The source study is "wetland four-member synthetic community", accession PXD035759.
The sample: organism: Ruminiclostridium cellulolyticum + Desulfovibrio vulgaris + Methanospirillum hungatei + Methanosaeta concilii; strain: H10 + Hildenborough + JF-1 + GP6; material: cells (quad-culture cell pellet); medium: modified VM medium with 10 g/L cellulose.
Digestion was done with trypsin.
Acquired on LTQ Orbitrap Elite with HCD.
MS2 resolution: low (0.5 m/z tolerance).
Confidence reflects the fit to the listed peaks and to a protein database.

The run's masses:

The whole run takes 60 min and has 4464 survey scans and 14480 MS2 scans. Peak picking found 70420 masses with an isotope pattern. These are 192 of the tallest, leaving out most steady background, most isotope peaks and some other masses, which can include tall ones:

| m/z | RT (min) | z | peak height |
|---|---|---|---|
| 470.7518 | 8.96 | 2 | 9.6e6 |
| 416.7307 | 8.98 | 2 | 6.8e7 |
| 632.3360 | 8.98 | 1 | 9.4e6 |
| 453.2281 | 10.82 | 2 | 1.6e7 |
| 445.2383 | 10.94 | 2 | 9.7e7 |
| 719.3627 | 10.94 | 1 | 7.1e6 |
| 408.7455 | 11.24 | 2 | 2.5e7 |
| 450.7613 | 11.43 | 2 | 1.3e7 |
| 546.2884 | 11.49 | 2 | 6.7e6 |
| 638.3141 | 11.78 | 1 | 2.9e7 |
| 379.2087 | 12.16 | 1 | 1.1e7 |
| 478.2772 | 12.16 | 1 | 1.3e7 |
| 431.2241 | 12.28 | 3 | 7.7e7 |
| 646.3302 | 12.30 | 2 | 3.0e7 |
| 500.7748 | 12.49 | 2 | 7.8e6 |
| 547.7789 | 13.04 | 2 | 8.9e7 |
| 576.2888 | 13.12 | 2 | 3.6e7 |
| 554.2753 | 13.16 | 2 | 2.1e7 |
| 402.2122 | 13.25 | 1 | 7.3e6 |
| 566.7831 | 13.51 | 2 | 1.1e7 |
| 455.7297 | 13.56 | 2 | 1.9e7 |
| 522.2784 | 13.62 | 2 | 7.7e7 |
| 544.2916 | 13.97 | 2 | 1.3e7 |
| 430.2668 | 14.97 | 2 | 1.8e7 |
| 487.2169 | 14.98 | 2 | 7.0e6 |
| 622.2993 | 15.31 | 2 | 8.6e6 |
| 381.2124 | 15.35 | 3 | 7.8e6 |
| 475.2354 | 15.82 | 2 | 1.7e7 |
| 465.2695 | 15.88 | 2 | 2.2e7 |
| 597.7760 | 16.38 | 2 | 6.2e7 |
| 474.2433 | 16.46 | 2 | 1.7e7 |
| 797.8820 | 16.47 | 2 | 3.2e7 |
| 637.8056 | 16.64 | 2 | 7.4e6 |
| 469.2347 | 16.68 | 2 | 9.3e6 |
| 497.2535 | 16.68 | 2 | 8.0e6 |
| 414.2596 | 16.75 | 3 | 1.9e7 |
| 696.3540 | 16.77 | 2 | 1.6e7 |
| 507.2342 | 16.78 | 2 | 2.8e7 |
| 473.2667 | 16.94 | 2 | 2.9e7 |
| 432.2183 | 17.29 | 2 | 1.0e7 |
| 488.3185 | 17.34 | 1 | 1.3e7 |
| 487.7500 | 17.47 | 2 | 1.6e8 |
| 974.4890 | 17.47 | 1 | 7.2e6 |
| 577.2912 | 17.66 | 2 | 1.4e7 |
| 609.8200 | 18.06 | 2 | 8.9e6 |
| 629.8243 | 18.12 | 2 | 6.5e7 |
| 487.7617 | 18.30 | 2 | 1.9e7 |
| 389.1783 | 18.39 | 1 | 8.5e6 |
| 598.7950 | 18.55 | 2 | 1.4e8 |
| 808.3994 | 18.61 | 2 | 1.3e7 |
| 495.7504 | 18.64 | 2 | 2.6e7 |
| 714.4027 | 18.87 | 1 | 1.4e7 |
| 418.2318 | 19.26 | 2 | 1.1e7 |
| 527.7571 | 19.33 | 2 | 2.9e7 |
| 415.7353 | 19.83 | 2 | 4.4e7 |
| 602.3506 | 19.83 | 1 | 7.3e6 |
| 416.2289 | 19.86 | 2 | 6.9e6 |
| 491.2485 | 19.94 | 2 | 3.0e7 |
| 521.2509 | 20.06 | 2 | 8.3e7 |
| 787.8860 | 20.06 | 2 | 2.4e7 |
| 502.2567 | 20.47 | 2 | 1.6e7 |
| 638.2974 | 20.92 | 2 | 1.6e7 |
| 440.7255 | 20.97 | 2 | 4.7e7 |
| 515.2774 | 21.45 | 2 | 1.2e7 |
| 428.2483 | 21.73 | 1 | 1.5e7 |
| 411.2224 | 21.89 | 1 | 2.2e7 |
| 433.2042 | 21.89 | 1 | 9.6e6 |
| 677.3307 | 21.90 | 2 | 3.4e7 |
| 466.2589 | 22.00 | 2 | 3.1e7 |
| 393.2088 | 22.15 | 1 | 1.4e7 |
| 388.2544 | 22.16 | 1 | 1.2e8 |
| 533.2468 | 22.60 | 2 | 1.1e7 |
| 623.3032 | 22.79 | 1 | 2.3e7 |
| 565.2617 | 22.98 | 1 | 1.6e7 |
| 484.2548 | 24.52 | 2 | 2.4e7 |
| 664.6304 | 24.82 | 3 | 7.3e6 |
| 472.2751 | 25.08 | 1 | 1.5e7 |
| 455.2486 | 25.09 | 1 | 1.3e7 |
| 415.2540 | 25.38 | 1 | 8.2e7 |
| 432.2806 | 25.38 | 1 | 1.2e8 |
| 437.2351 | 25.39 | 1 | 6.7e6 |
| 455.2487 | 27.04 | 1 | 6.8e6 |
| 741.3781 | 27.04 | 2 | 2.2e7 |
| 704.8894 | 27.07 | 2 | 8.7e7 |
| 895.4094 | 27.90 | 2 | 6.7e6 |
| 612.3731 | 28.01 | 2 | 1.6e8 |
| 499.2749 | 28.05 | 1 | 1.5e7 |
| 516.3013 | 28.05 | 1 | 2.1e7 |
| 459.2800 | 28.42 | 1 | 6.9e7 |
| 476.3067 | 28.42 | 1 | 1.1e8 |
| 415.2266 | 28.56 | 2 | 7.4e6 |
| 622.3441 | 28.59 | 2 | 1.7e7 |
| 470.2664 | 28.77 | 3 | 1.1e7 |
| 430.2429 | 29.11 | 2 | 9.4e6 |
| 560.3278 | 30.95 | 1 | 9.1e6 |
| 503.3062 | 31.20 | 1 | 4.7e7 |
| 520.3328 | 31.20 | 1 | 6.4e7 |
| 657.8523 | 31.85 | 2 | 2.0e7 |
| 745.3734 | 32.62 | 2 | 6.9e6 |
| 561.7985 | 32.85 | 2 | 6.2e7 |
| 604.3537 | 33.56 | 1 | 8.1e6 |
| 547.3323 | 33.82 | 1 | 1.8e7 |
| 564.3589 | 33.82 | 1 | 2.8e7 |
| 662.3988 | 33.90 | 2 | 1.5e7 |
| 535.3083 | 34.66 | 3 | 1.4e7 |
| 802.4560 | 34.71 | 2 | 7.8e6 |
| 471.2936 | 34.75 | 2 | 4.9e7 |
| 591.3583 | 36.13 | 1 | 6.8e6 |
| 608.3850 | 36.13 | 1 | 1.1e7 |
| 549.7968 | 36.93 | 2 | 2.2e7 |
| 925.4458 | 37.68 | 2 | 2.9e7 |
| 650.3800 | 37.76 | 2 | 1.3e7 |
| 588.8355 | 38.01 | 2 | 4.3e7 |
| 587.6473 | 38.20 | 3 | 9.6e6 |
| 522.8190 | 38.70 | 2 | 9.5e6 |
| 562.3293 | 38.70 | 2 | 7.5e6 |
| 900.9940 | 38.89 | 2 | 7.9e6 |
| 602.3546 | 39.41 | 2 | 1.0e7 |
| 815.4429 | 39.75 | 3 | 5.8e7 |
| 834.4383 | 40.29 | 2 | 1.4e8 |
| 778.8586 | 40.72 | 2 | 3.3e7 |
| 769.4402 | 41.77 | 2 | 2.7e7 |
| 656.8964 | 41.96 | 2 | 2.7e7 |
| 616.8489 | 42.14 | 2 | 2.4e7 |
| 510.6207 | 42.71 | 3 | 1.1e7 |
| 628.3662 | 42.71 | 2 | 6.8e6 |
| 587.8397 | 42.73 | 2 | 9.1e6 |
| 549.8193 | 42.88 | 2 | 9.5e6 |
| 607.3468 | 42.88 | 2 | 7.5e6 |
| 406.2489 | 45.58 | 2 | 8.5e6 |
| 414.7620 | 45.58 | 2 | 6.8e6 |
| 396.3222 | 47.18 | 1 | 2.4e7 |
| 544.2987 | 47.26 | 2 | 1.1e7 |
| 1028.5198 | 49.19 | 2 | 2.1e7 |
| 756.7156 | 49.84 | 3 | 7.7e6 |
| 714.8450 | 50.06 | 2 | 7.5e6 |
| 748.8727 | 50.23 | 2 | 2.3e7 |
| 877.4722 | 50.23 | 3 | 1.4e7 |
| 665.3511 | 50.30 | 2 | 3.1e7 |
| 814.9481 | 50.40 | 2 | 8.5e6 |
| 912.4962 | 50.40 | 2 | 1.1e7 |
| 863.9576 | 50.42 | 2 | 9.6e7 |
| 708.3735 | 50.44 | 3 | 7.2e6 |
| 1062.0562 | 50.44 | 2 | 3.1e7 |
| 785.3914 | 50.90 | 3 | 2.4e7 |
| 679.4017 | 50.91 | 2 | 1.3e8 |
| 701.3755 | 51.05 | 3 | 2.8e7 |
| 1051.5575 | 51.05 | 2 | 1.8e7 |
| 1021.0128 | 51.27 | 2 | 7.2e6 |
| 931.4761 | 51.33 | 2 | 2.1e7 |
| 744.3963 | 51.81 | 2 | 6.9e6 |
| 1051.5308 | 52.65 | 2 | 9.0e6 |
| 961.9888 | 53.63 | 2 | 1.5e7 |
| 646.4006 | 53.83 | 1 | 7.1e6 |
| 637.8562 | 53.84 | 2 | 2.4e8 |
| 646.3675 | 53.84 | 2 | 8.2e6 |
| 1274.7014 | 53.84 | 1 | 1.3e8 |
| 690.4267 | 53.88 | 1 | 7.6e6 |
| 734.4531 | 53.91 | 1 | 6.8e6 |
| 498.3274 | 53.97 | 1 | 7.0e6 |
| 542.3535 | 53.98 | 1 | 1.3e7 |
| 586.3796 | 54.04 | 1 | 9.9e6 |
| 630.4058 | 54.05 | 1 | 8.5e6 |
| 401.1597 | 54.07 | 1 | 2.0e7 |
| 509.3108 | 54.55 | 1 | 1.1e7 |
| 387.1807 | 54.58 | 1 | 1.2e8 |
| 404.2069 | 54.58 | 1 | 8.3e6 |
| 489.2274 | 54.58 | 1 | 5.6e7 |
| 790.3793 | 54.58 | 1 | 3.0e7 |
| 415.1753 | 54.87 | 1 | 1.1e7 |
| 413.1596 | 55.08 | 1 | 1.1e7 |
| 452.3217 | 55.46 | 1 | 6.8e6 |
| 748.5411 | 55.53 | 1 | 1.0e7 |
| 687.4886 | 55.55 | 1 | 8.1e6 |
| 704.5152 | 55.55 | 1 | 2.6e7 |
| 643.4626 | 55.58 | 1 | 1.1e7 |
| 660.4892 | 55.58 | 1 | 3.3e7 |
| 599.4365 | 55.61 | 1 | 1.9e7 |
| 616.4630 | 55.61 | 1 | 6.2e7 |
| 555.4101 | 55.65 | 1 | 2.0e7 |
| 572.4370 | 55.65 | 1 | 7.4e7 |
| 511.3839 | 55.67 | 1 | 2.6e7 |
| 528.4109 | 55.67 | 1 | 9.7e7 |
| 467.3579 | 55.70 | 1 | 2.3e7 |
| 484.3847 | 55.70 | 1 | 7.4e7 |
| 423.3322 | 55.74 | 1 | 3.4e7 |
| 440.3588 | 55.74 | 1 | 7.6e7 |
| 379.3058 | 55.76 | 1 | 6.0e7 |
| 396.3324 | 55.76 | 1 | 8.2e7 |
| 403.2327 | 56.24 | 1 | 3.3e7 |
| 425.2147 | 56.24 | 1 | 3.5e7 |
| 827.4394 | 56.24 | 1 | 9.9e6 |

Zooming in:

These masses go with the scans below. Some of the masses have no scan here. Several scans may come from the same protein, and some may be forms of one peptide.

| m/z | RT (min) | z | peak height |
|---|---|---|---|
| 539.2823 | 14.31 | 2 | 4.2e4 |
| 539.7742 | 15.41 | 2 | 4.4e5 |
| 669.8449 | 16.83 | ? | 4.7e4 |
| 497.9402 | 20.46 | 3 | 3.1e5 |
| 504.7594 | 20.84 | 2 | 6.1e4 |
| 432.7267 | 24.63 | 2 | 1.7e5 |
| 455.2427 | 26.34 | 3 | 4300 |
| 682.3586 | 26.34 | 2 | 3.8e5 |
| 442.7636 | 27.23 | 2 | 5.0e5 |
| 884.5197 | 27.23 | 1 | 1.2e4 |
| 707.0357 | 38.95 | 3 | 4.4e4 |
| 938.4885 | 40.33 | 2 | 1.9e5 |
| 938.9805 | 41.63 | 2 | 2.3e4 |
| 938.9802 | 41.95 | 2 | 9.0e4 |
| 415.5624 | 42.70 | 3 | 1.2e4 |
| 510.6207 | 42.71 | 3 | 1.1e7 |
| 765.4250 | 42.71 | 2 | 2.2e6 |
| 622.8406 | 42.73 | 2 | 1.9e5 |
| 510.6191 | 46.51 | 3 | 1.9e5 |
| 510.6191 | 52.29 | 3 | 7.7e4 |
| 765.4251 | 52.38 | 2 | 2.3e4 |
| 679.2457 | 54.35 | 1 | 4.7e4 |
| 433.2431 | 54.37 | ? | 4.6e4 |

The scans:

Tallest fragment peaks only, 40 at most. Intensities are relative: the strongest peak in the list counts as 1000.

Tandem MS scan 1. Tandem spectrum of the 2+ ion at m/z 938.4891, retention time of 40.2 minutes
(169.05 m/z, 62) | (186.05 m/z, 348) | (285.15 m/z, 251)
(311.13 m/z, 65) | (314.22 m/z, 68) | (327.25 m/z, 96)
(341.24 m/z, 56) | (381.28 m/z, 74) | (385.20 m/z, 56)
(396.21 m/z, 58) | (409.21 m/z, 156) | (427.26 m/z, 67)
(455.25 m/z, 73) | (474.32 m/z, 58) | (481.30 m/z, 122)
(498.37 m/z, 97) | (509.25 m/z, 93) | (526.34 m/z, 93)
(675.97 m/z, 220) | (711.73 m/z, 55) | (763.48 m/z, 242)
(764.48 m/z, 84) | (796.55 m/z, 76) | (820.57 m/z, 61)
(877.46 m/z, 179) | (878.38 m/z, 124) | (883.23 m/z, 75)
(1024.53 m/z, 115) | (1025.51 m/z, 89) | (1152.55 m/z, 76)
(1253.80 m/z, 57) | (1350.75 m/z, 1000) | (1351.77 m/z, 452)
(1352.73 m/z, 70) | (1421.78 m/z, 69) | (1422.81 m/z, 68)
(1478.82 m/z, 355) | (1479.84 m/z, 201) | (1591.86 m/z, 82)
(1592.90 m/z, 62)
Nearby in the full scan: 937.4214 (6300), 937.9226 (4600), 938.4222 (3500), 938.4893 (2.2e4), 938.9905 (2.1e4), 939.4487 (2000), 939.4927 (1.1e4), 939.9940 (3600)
Match: GQVLGAPTQFNPSGIAYR - 99%
What each peak is: 169.05 = b2-NH3, 186.05 = b2, 285.15 = b3, 381.28 = b4-NH3, 409.21 = y3, 427.26 = a5, 455.25 = b5, 498.37 = a6, 509.25 = b6-NH3, 526.34 = b6, 675.97 = y12++, 763.48 = y7, 764.48 = y7 iso1, 796.55 = y15++, 877.46 = y8, 878.38 = y8 iso1, 1024.53 = y9, 1025.51 = y9 iso1, 1152.55 = y10, 1253.80 = y11, 1350.75 = y12, 1351.77 = y12 iso1, 1421.78 = y13, 1422.81 = y13 iso1, 1478.82 = y14, 1479.84 = y14 iso1, 1591.86 = y15, 1592.90 = y15 iso1

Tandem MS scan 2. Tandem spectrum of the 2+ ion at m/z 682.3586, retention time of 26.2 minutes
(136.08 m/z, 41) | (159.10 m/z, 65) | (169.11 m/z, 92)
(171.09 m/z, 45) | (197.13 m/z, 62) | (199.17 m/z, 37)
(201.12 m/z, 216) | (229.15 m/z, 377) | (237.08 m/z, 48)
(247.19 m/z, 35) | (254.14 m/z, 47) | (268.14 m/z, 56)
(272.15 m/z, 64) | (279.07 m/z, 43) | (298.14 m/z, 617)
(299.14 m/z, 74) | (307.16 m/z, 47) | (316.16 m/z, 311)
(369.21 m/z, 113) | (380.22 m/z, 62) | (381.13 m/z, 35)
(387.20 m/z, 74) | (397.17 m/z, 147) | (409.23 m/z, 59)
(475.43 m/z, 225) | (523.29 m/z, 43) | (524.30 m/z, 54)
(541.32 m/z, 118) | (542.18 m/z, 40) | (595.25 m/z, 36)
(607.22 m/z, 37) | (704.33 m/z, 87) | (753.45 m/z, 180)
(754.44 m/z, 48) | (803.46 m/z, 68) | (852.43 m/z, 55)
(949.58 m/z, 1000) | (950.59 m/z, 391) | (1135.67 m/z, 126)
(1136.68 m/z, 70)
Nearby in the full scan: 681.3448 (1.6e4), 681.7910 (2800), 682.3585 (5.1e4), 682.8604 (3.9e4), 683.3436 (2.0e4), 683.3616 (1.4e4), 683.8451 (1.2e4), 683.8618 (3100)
Match: VESVPVASADYVK - 99%
What each peak is: 136.08 = imm Y, 201.12 = a2, 229.15 = b2, 298.14 = b3-H2O, 316.16 = b3, 387.20 = a4, 397.17 = b4-H2O, 409.23 = y3, 475.43 = y9++, 524.30 = y4, 595.25 = y5, 753.45 = y7, 754.44 = y7 iso1, 852.43 = y8, 949.58 = y9, 950.59 = y9 iso1, 1135.67 = y11, 1136.68 = y11 iso1

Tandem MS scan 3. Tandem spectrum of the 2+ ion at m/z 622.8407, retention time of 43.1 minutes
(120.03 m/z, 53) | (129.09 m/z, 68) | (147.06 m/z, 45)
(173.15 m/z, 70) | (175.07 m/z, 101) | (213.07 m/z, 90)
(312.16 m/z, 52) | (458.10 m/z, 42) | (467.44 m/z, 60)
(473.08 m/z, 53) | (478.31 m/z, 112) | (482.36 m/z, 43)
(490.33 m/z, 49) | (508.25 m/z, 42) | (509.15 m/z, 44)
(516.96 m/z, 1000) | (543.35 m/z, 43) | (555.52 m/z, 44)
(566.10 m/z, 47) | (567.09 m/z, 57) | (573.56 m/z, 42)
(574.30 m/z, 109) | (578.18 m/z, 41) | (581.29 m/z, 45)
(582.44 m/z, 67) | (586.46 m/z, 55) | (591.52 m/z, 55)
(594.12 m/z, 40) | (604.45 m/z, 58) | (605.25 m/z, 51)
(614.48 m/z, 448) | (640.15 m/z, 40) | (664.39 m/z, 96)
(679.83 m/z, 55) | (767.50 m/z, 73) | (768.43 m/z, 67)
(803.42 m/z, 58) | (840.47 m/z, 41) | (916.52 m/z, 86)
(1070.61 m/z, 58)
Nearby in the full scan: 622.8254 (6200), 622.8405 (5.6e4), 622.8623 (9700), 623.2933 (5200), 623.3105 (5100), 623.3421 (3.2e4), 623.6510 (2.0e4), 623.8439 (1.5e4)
Match: PDVIRGEVGFR - 99%
What each peak is: 120.03 = imm F, 175.07 = y1, 213.07 = b2, 312.16 = b3, 467.44 = y8++, 478.31 = y4, 516.96 = y9++, 574.30 = y10++, 581.29 = b5, 664.39 = y6, 767.50 = b7, 803.42 = y7-NH3, 916.52 = y8-NH3, 1070.61 = b10

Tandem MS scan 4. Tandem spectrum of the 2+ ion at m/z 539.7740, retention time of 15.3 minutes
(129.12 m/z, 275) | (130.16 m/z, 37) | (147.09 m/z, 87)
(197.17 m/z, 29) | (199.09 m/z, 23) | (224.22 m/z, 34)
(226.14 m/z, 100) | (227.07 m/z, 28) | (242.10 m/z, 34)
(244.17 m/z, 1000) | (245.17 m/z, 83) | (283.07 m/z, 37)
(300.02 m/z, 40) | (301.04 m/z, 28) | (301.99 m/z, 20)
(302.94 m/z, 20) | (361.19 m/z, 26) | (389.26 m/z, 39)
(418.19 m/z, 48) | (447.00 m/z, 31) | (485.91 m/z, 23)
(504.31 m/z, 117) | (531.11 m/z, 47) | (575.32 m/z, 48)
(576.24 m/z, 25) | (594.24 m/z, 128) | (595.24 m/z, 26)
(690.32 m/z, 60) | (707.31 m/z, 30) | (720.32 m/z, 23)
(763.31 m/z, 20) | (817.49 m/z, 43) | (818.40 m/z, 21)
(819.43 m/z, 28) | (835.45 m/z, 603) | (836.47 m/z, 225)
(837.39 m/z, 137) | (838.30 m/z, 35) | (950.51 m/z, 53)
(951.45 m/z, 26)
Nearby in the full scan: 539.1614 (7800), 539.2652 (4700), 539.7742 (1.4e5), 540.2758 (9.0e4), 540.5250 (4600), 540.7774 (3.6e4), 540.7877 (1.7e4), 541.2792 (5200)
Match: KLFN(+0.98)TDDPK - 99%
What each peak is: 129.12 = y1-H2O, 147.09 = y1, 224.22 = b2-H2O, 226.14 = y2-H2O, 242.10 = b2, 244.17 = y2, 361.19 = a3, 389.26 = b3, 504.31 = b4, 575.32 = y5, 690.32 = y6, 720.32 = b6, 817.49 = b7-H2O, 819.43 = y7-H2O, 835.45 = b7, 836.47 = b7 iso1, 837.39 = y7, 838.30 = y7 iso1, 950.51 = y8, 951.45 = y8 iso1

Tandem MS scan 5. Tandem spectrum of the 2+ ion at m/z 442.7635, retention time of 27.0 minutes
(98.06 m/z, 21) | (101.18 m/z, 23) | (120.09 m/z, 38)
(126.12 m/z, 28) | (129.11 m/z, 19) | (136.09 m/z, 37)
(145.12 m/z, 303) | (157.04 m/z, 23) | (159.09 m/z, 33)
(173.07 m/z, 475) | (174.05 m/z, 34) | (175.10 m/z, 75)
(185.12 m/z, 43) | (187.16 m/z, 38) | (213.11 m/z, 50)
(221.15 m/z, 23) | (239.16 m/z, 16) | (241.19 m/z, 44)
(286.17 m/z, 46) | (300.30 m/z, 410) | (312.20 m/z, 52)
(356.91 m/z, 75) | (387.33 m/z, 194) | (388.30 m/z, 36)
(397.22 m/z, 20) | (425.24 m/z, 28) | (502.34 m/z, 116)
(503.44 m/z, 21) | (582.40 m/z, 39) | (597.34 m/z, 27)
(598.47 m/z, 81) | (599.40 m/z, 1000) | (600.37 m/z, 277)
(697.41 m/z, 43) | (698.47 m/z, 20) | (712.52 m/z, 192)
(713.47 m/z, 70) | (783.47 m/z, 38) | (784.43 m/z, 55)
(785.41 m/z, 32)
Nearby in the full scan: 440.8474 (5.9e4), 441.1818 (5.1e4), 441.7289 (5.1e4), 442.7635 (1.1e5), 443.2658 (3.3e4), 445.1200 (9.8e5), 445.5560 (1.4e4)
Match: TALPDVIR - 99%
What each peak is: 145.12 = a2, 157.04 = y1-H2O, 173.07 = b2, 175.10 = y1, 286.17 = b3, 300.30 = y5++, 356.91 = y6++, 387.33 = y3, 388.30 = y3 iso1, 502.34 = y4, 503.44 = y4 iso1, 582.40 = y5-NH3, 597.34 = b6, 599.40 = y5, 600.37 = y5 iso1, 712.52 = y6, 713.47 = y6 iso1, 783.47 = y7

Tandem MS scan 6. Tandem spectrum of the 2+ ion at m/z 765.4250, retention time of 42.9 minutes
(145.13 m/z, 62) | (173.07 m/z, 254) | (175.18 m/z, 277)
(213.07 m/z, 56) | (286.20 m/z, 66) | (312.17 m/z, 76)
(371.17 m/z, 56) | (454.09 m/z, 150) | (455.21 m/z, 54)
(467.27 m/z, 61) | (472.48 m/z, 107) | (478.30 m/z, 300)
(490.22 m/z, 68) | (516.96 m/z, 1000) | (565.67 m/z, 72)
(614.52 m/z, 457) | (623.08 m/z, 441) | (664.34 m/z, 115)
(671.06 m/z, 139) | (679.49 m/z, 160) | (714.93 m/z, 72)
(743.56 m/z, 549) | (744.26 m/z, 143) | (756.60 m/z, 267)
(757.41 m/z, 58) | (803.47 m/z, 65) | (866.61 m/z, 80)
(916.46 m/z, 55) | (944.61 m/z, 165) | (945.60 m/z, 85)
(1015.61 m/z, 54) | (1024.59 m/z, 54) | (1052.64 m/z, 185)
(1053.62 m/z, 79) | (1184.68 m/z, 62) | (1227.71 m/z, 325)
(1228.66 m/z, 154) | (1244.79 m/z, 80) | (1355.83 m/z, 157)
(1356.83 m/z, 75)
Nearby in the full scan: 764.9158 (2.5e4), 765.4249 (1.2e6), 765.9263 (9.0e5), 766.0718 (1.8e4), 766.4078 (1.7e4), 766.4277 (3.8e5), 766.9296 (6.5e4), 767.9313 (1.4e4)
Relative to scan 3, this peptide measures about 285.17 Da heavier. The two peak together, so the shorter may have broken off the longer in the ion source. Recurring here: scan 3's y1, y4, y6, y8++ and y9++. Moved by the same mass: scan 3's b5 to 866.61 (b8 here), b7 to 1052.64 (b10 here), b10 to 1355.83 (b13 here).
Match: TALPDVIRGEVGFR - 99%
What each peak is: 145.13 = a2, 173.07 = b2, 175.18 = y1, 286.20 = b3, 467.27 = y8++, 478.30 = y4, 516.96 = y9++, 623.08 = y11++, 664.34 = y6, 679.49 = y12++, 714.93 = y13++, 756.60 = prec-H2O++, 803.47 = y7-NH3, 866.61 = b8, 916.46 = y8-NH3, 1015.61 = y9-NH3, 1024.59 = a10, 1052.64 = b10, 1053.62 = b10 iso1, 1227.71 = y11-NH3, 1228.66 = y11-NH3 iso1, 1244.79 = y11, 1355.83 = b13, 1356.83 = b13 iso1

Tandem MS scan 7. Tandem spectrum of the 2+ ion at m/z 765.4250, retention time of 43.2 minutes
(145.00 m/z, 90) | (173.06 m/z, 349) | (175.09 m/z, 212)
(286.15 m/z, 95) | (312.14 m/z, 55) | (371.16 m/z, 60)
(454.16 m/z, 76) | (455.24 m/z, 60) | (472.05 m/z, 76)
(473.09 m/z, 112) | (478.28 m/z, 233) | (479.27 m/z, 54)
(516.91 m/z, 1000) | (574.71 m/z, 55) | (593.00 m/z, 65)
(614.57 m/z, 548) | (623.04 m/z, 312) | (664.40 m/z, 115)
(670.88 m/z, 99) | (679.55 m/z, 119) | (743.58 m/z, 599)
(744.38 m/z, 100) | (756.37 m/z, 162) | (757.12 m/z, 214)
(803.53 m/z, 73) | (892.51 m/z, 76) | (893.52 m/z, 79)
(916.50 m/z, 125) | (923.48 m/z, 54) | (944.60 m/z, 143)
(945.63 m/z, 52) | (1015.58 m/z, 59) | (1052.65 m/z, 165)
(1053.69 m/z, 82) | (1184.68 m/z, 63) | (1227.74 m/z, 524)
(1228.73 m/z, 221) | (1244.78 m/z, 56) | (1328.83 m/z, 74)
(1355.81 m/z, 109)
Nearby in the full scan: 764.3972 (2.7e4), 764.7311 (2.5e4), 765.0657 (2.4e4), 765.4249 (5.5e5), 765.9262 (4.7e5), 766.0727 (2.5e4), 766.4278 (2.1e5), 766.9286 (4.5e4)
Same precursor as scan 6 and at about the same time. Shared peaks include that scan's b13, y1, y4, y6, y9++, y11, y11++ and y12++.
Match: TALPDVIRGEVGFR - 99%
What each peak is: 145.00 = a2, 173.06 = b2, 175.09 = y1, 286.15 = b3, 478.28 = y4, 479.27 = y4 iso1, 516.91 = y9++, 623.04 = y11++, 664.40 = y6, 679.55 = y12++, 756.37 = prec-H2O++, 803.53 = y7-NH3, 916.50 = y8-NH3, 923.48 = b9, 1015.58 = y9-NH3, 1052.65 = b10, 1053.69 = b10 iso1, 1227.74 = y11-NH3, 1228.73 = y11-NH3 iso1, 1244.78 = y11, 1355.81 = b13

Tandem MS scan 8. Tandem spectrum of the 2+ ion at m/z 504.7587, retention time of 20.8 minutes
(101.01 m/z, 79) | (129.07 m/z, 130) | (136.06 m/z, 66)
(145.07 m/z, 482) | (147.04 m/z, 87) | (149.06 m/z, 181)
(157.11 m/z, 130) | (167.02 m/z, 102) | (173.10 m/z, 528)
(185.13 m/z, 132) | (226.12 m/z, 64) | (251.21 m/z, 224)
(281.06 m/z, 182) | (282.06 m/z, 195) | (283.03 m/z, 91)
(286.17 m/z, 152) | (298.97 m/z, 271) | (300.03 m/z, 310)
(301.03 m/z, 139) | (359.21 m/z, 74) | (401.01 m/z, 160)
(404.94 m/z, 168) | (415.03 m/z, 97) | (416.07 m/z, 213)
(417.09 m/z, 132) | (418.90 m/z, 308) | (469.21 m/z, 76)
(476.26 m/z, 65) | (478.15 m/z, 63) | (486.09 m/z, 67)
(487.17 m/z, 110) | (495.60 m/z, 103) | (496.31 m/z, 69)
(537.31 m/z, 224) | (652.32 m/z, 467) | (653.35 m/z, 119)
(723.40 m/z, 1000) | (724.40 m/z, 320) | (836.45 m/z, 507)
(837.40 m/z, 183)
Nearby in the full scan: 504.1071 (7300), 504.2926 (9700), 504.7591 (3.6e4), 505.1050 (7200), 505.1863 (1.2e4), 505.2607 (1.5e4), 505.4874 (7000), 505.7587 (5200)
Match: TAIADFNTR - 99%
What each peak is: 145.07 = a2, 157.11 = y1-H2O, 173.10 = b2, 286.17 = b3, 418.90 = y7++, 495.60 = prec-H2O++, 537.31 = y4, 652.32 = y5, 653.35 = y5 iso1, 723.40 = y6, 724.40 = y6 iso1, 836.45 = y7, 837.40 = y7 iso1

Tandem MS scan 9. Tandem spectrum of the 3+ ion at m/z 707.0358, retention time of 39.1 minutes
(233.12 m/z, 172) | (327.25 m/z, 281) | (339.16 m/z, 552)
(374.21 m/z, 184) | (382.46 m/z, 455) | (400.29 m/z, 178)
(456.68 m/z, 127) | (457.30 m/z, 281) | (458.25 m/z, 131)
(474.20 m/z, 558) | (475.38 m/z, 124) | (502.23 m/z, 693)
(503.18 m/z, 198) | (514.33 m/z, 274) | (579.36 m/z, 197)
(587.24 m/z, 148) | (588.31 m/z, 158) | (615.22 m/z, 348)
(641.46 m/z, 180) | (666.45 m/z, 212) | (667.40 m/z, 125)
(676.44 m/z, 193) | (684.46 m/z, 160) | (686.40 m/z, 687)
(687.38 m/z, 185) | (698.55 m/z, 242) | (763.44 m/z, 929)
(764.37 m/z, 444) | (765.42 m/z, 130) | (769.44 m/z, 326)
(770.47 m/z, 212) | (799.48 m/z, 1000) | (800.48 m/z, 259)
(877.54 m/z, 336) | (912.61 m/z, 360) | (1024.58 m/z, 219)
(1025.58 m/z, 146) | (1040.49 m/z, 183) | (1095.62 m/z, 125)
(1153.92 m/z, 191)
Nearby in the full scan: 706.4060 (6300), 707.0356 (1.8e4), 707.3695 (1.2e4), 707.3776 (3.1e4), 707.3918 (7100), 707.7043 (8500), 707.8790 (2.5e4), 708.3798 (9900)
Compared with scan 1, the neutral mass is about 243.12 Da heavier. Recurring here: that scan's y7, y8 and y9. Shifted by that mass: scan 1's b5 to 698.55 (b7 here), b6 to 769.44 (b8 here).
Match: DKGQVLGAPTQFNPSGIAYR - 90%
What each peak is: 382.46 = y7++, 579.36 = y5, 641.46 = b6, 666.45 = y6, 698.55 = b7, 763.44 = y7, 764.37 = y7 iso1, 769.44 = b8, 770.47 = b8 iso1, 799.48 = b16++, 877.54 = y8, 1024.58 = y9, 1025.58 = y9 iso1, 1095.62 = b11

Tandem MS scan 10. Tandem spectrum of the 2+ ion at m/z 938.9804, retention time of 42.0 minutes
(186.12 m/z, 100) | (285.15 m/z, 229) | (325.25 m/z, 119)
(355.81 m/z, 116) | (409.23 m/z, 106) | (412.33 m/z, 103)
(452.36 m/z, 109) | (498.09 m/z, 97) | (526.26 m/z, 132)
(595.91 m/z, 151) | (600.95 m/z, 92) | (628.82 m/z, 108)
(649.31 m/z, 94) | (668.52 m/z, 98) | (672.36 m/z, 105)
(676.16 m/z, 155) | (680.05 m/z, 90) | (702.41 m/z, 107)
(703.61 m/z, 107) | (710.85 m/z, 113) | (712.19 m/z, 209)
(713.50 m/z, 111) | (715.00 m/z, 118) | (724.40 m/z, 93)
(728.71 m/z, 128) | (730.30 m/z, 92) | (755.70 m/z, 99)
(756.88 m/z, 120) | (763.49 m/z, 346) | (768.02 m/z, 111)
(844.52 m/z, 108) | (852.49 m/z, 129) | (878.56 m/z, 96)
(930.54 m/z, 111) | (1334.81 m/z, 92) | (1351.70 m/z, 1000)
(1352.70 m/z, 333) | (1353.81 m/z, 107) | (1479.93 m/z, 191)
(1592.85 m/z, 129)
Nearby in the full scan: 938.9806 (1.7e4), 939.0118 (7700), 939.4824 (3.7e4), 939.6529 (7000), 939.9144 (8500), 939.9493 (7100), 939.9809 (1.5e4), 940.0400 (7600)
Relative to scan 1, the neutral mass is about 0.98 Da heavier. Recurring here: scan 1's b2, b3, b6, y3 and y7.
Match: GQVLGAPTQFN(+0.98)PSGIAYR - 95%
What each peak is: 186.12 = b2, 285.15 = b3, 409.23 = y3, 526.26 = b6, 649.31 = y6-NH3, 712.19 = y13++, 724.40 = b8, 763.49 = y7, 852.49 = b9, 878.56 = y8, 1351.70 = y12, 1352.70 = y12 iso1, 1479.93 = y14, 1592.85 = y15

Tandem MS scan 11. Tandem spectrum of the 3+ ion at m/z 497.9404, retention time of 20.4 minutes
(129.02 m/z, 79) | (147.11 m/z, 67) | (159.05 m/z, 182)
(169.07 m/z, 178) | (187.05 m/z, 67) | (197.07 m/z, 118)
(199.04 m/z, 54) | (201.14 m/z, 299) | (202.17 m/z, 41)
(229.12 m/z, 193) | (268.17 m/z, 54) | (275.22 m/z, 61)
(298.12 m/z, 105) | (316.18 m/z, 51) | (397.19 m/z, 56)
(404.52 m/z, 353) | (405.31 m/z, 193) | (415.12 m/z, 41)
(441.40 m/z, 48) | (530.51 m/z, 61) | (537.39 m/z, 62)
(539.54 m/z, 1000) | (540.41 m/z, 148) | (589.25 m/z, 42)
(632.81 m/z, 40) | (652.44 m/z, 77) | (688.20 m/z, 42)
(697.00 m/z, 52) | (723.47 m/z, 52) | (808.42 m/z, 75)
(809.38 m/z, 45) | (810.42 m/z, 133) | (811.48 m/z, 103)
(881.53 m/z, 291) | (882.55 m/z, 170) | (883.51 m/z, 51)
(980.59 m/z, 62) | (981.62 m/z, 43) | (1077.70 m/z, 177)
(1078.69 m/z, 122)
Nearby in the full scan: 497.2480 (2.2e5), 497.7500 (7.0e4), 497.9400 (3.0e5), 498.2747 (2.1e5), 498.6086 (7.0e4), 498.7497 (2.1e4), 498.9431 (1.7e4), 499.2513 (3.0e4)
Against scan 2, this peptide measures about 128.10 Da heavier. The peaks in common include that scan's b2 and b3. Shifted by that mass: that scan's y3 to 537.39 (y4 here), y4 to 652.44 (y5 here), y5 to 723.47 (y6 here), y7 to 881.53 (y8 here), y8 to 980.59 (y9 here).
Match: VESVPVASADYVKK - 99%
What each peak is: 147.11 = y1, 201.14 = a2, 229.12 = b2, 275.22 = y2, 298.12 = b3-H2O, 316.18 = b3, 415.12 = b4, 441.40 = y8++, 530.51 = y10-H2O++, 537.39 = y4, 539.54 = y10++, 652.44 = y5, 697.00 = y13++, 723.47 = y6, 810.42 = y7, 881.53 = y8, 882.55 = y8 iso1, 980.59 = y9, 981.62 = y9 iso1, 1077.70 = y10, 1078.69 = y10 iso1

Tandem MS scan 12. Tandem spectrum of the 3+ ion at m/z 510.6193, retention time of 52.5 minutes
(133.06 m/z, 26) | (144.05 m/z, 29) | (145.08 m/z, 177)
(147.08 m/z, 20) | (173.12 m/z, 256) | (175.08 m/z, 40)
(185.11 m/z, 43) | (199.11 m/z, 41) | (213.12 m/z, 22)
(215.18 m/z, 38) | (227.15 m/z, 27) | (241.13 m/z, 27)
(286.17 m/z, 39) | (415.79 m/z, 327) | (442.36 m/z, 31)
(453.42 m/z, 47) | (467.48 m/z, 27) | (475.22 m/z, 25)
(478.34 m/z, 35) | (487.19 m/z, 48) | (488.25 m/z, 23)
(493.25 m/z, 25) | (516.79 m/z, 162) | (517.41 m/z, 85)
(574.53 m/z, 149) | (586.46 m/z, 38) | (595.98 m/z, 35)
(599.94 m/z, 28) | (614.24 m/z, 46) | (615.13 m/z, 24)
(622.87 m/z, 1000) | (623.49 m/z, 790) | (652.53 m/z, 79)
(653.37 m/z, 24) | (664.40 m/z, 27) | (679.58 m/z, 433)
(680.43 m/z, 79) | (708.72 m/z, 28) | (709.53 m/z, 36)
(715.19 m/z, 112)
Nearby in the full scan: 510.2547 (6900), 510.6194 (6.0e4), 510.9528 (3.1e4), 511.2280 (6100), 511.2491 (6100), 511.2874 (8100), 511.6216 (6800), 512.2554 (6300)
The same neutral mass as scan 6, in a different charge state, but 10 min later. The peaks in common include that scan's y1, y4, y6, y8++, y9++, y11++, y12++ and y13++.
Match: TALPDVIRGEVGFR - 99%
What each peak is: 145.08 = a2, 173.12 = b2, 175.08 = y1, 286.17 = b3, 415.79 = y11+++, 467.48 = y8++, 478.34 = y4, 516.79 = y9++, 574.53 = y10++, 622.87 = y11++, 664.40 = y6, 679.58 = y12++, 715.19 = y13++

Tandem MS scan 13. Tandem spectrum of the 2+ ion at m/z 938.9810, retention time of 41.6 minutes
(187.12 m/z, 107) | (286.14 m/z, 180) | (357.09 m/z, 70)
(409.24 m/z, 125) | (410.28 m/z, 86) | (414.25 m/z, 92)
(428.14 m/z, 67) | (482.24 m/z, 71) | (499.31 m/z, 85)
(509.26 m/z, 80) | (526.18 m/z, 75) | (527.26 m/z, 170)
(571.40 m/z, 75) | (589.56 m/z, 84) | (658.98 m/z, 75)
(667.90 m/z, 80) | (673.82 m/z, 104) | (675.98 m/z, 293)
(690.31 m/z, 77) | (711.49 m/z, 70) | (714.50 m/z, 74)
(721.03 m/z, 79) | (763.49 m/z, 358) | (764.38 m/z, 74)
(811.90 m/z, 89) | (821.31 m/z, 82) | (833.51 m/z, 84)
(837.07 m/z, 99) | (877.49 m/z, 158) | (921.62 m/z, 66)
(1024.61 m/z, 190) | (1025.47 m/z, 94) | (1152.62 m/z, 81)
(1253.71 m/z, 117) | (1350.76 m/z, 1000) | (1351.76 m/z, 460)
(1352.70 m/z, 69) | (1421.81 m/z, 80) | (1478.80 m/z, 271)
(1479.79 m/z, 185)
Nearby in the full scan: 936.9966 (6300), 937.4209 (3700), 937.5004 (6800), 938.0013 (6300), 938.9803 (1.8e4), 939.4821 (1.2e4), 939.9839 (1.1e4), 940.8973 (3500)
Against scan 1, the neutral mass is about 0.98 Da heavier. The peaks in common include that scan's y8, y9, y10, y11, y12, y12++, y13 and y14.
Match: GQ(+0.98)VLGAPTQFNPSGIAYR - 98%
What each peak is: 187.12 = b2, 286.14 = b3, 409.24 = y3, 499.31 = a6, 509.26 = b6-H2O, 527.26 = b6, 675.98 = y12++, 711.49 = y13++, 763.49 = y7, 764.38 = y7 iso1, 837.07 = y16-H2O++, 877.49 = y8, 1024.61 = y9, 1025.47 = y9 iso1, 1152.62 = y10, 1253.71 = y11, 1350.76 = y12, 1351.76 = y12 iso1, 1421.81 = y13, 1478.80 = y14, 1479.79 = y14 iso1

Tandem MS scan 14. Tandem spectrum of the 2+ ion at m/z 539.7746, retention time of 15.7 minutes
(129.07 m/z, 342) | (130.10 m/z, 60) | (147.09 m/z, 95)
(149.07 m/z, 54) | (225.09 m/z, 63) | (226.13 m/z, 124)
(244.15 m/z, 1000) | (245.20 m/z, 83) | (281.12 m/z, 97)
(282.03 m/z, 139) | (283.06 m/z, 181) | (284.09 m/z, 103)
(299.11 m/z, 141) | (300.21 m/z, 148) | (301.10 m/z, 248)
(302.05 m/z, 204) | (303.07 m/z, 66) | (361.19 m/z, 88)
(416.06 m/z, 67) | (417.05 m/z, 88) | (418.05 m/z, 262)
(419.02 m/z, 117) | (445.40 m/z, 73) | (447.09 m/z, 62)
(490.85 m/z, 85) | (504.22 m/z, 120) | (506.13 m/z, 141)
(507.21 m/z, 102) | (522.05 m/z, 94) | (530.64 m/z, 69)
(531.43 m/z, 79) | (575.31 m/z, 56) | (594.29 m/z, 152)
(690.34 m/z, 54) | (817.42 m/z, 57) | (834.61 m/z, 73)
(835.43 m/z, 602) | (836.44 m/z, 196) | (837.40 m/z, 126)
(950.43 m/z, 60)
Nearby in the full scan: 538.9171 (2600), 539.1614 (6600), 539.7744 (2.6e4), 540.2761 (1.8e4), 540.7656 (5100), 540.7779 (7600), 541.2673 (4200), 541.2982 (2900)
The same precursor as scan 4 and at about the same time. The peaks in common include that scan's b4, b7, y1, y2, y5, y6 and y8.
Match: KLFN(+0.98)TDDPK - 99%
What each peak is: 129.07 = y1-H2O, 147.09 = y1, 225.09 = b2-NH3, 226.13 = y2-H2O, 244.15 = y2, 361.19 = a3, 504.22 = b4, 530.64 = prec-H2O++, 575.31 = y5, 690.34 = y6, 817.42 = b7-H2O, 835.43 = b7, 836.44 = b7 iso1, 950.43 = y8

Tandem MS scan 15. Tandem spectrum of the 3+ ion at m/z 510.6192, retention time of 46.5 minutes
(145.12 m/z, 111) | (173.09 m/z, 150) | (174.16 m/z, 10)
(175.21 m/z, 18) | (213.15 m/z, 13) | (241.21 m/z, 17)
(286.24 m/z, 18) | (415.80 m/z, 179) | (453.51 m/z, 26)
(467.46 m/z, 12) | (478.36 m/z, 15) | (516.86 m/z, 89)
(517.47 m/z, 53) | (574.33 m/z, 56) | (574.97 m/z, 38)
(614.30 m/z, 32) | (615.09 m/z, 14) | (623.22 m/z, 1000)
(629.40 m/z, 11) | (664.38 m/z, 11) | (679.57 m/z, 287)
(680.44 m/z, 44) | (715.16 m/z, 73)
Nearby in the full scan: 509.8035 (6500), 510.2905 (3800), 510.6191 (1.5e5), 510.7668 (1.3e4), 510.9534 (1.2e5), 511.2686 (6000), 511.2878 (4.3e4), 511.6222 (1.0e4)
Same precursor as scan 12, but 6 min earlier. Recurring here: scan 12's y4, y6, y9++, y10++, y11++, y11+++, y12++ and y13++.
Match: TALPDVIRGEVGFR - 99%
What each peak is: 145.12 = a2, 173.09 = b2, 175.21 = y1, 286.24 = b3, 415.80 = y11+++, 478.36 = y4, 516.86 = y9++, 574.33 = y10++, 623.22 = y11++, 664.38 = y6, 679.57 = y12++, 715.16 = y13++

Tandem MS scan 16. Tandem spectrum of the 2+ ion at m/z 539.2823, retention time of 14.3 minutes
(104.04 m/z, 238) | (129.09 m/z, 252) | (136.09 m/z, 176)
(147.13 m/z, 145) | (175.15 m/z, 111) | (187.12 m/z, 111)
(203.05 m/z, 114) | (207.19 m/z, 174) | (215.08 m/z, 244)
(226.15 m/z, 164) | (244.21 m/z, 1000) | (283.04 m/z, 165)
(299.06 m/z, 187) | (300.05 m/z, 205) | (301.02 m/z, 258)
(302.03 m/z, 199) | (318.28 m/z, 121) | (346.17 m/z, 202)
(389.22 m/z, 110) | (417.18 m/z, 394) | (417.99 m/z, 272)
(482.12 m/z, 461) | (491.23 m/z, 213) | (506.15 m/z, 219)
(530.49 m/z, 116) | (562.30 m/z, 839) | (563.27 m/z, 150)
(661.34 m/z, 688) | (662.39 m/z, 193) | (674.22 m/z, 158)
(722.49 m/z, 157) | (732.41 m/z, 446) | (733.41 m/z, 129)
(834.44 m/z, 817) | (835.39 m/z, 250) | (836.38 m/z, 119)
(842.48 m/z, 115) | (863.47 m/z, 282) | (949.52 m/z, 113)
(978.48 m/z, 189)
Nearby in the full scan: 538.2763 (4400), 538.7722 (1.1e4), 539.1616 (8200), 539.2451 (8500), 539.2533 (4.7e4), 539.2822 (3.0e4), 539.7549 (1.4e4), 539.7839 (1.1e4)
Against scan 4, the neutral mass is about 0.98 Da lighter. The peaks in common include that scan's b3, y1 and y2.
Match: KLFNTDDPK - 99%
What each peak is: 129.09 = y1-H2O, 147.13 = y1, 226.15 = y2-H2O, 244.21 = y2, 389.22 = b3, 530.49 = prec-H2O++, 834.44 = b7, 835.39 = b7 iso1, 949.52 = y8

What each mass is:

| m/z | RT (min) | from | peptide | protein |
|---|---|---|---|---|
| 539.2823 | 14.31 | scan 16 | KLFNTDDPK | Extracellular solute-binding protein family 1 (B8I424) |
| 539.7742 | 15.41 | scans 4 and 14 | KLFN(+0.98)TDDPK | Extracellular solute-binding protein family 1 (B8I424) |
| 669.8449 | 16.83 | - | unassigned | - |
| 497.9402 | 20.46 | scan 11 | VESVPVASADYVKK | Extracellular solute-binding protein family 1 (B8I424) |
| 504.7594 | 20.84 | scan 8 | TAIADFNTR | Extracellular solute-binding protein family 1 (B8I424) |
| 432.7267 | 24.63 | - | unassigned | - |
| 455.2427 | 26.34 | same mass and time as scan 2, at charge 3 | VESVPVASADYVK | Extracellular solute-binding protein family 1 (B8I424) |
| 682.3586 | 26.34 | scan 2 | VESVPVASADYVK | Extracellular solute-binding protein family 1 (B8I424) |
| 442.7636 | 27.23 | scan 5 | TALPDVIR | Extracellular solute-binding protein family 1 (B8I424) |
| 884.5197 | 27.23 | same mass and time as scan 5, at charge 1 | TALPDVIR | Extracellular solute-binding protein family 1 (B8I424) |
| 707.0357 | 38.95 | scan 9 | DKGQVLGAPTQFNPSGIAYR | Extracellular solute-binding protein family 1 (B8I424) |
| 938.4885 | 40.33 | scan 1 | GQVLGAPTQFNPSGIAYR | Extracellular solute-binding protein family 1 (B8I424) |
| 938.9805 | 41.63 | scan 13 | GQ(+0.98)VLGAPTQFNPSGIAYR | Extracellular solute-binding protein family 1 (B8I424) |
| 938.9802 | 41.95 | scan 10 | GQVLGAPTQFN(+0.98)PSGIAYR | Extracellular solute-binding protein family 1 (B8I424) |
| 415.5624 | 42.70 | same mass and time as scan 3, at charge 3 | PDVIRGEVGFR | Extracellular solute-binding protein family 1 (B8I424) |
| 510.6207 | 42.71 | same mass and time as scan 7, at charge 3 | TALPDVIRGEVGFR | Extracellular solute-binding protein family 1 (B8I424) |
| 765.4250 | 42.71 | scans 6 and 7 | TALPDVIRGEVGFR | Extracellular solute-binding protein family 1 (B8I424) |
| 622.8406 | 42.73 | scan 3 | PDVIRGEVGFR | Extracellular solute-binding protein family 1 (B8I424) |
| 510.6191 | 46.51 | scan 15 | TALPDVIRGEVGFR | Extracellular solute-binding protein family 1 (B8I424) |
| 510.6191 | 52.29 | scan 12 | TALPDVIRGEVGFR | Extracellular solute-binding protein family 1 (B8I424) |
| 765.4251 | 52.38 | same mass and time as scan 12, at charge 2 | TALPDVIRGEVGFR | Extracellular solute-binding protein family 1 (B8I424) |
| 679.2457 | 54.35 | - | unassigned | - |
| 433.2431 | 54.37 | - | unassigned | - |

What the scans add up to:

- Scans 1, 2, 3, 4, 5, 6, 7, 8, 9, 10, 11, 12, 13, 14, 15 and 16: 9 peptides of Extracellular solute-binding protein family 1 (Ccel_2112, B8I424). These scans cover residues 76-84, 90-103, 112-125, 160-179 and 185-193 of its 449 residues.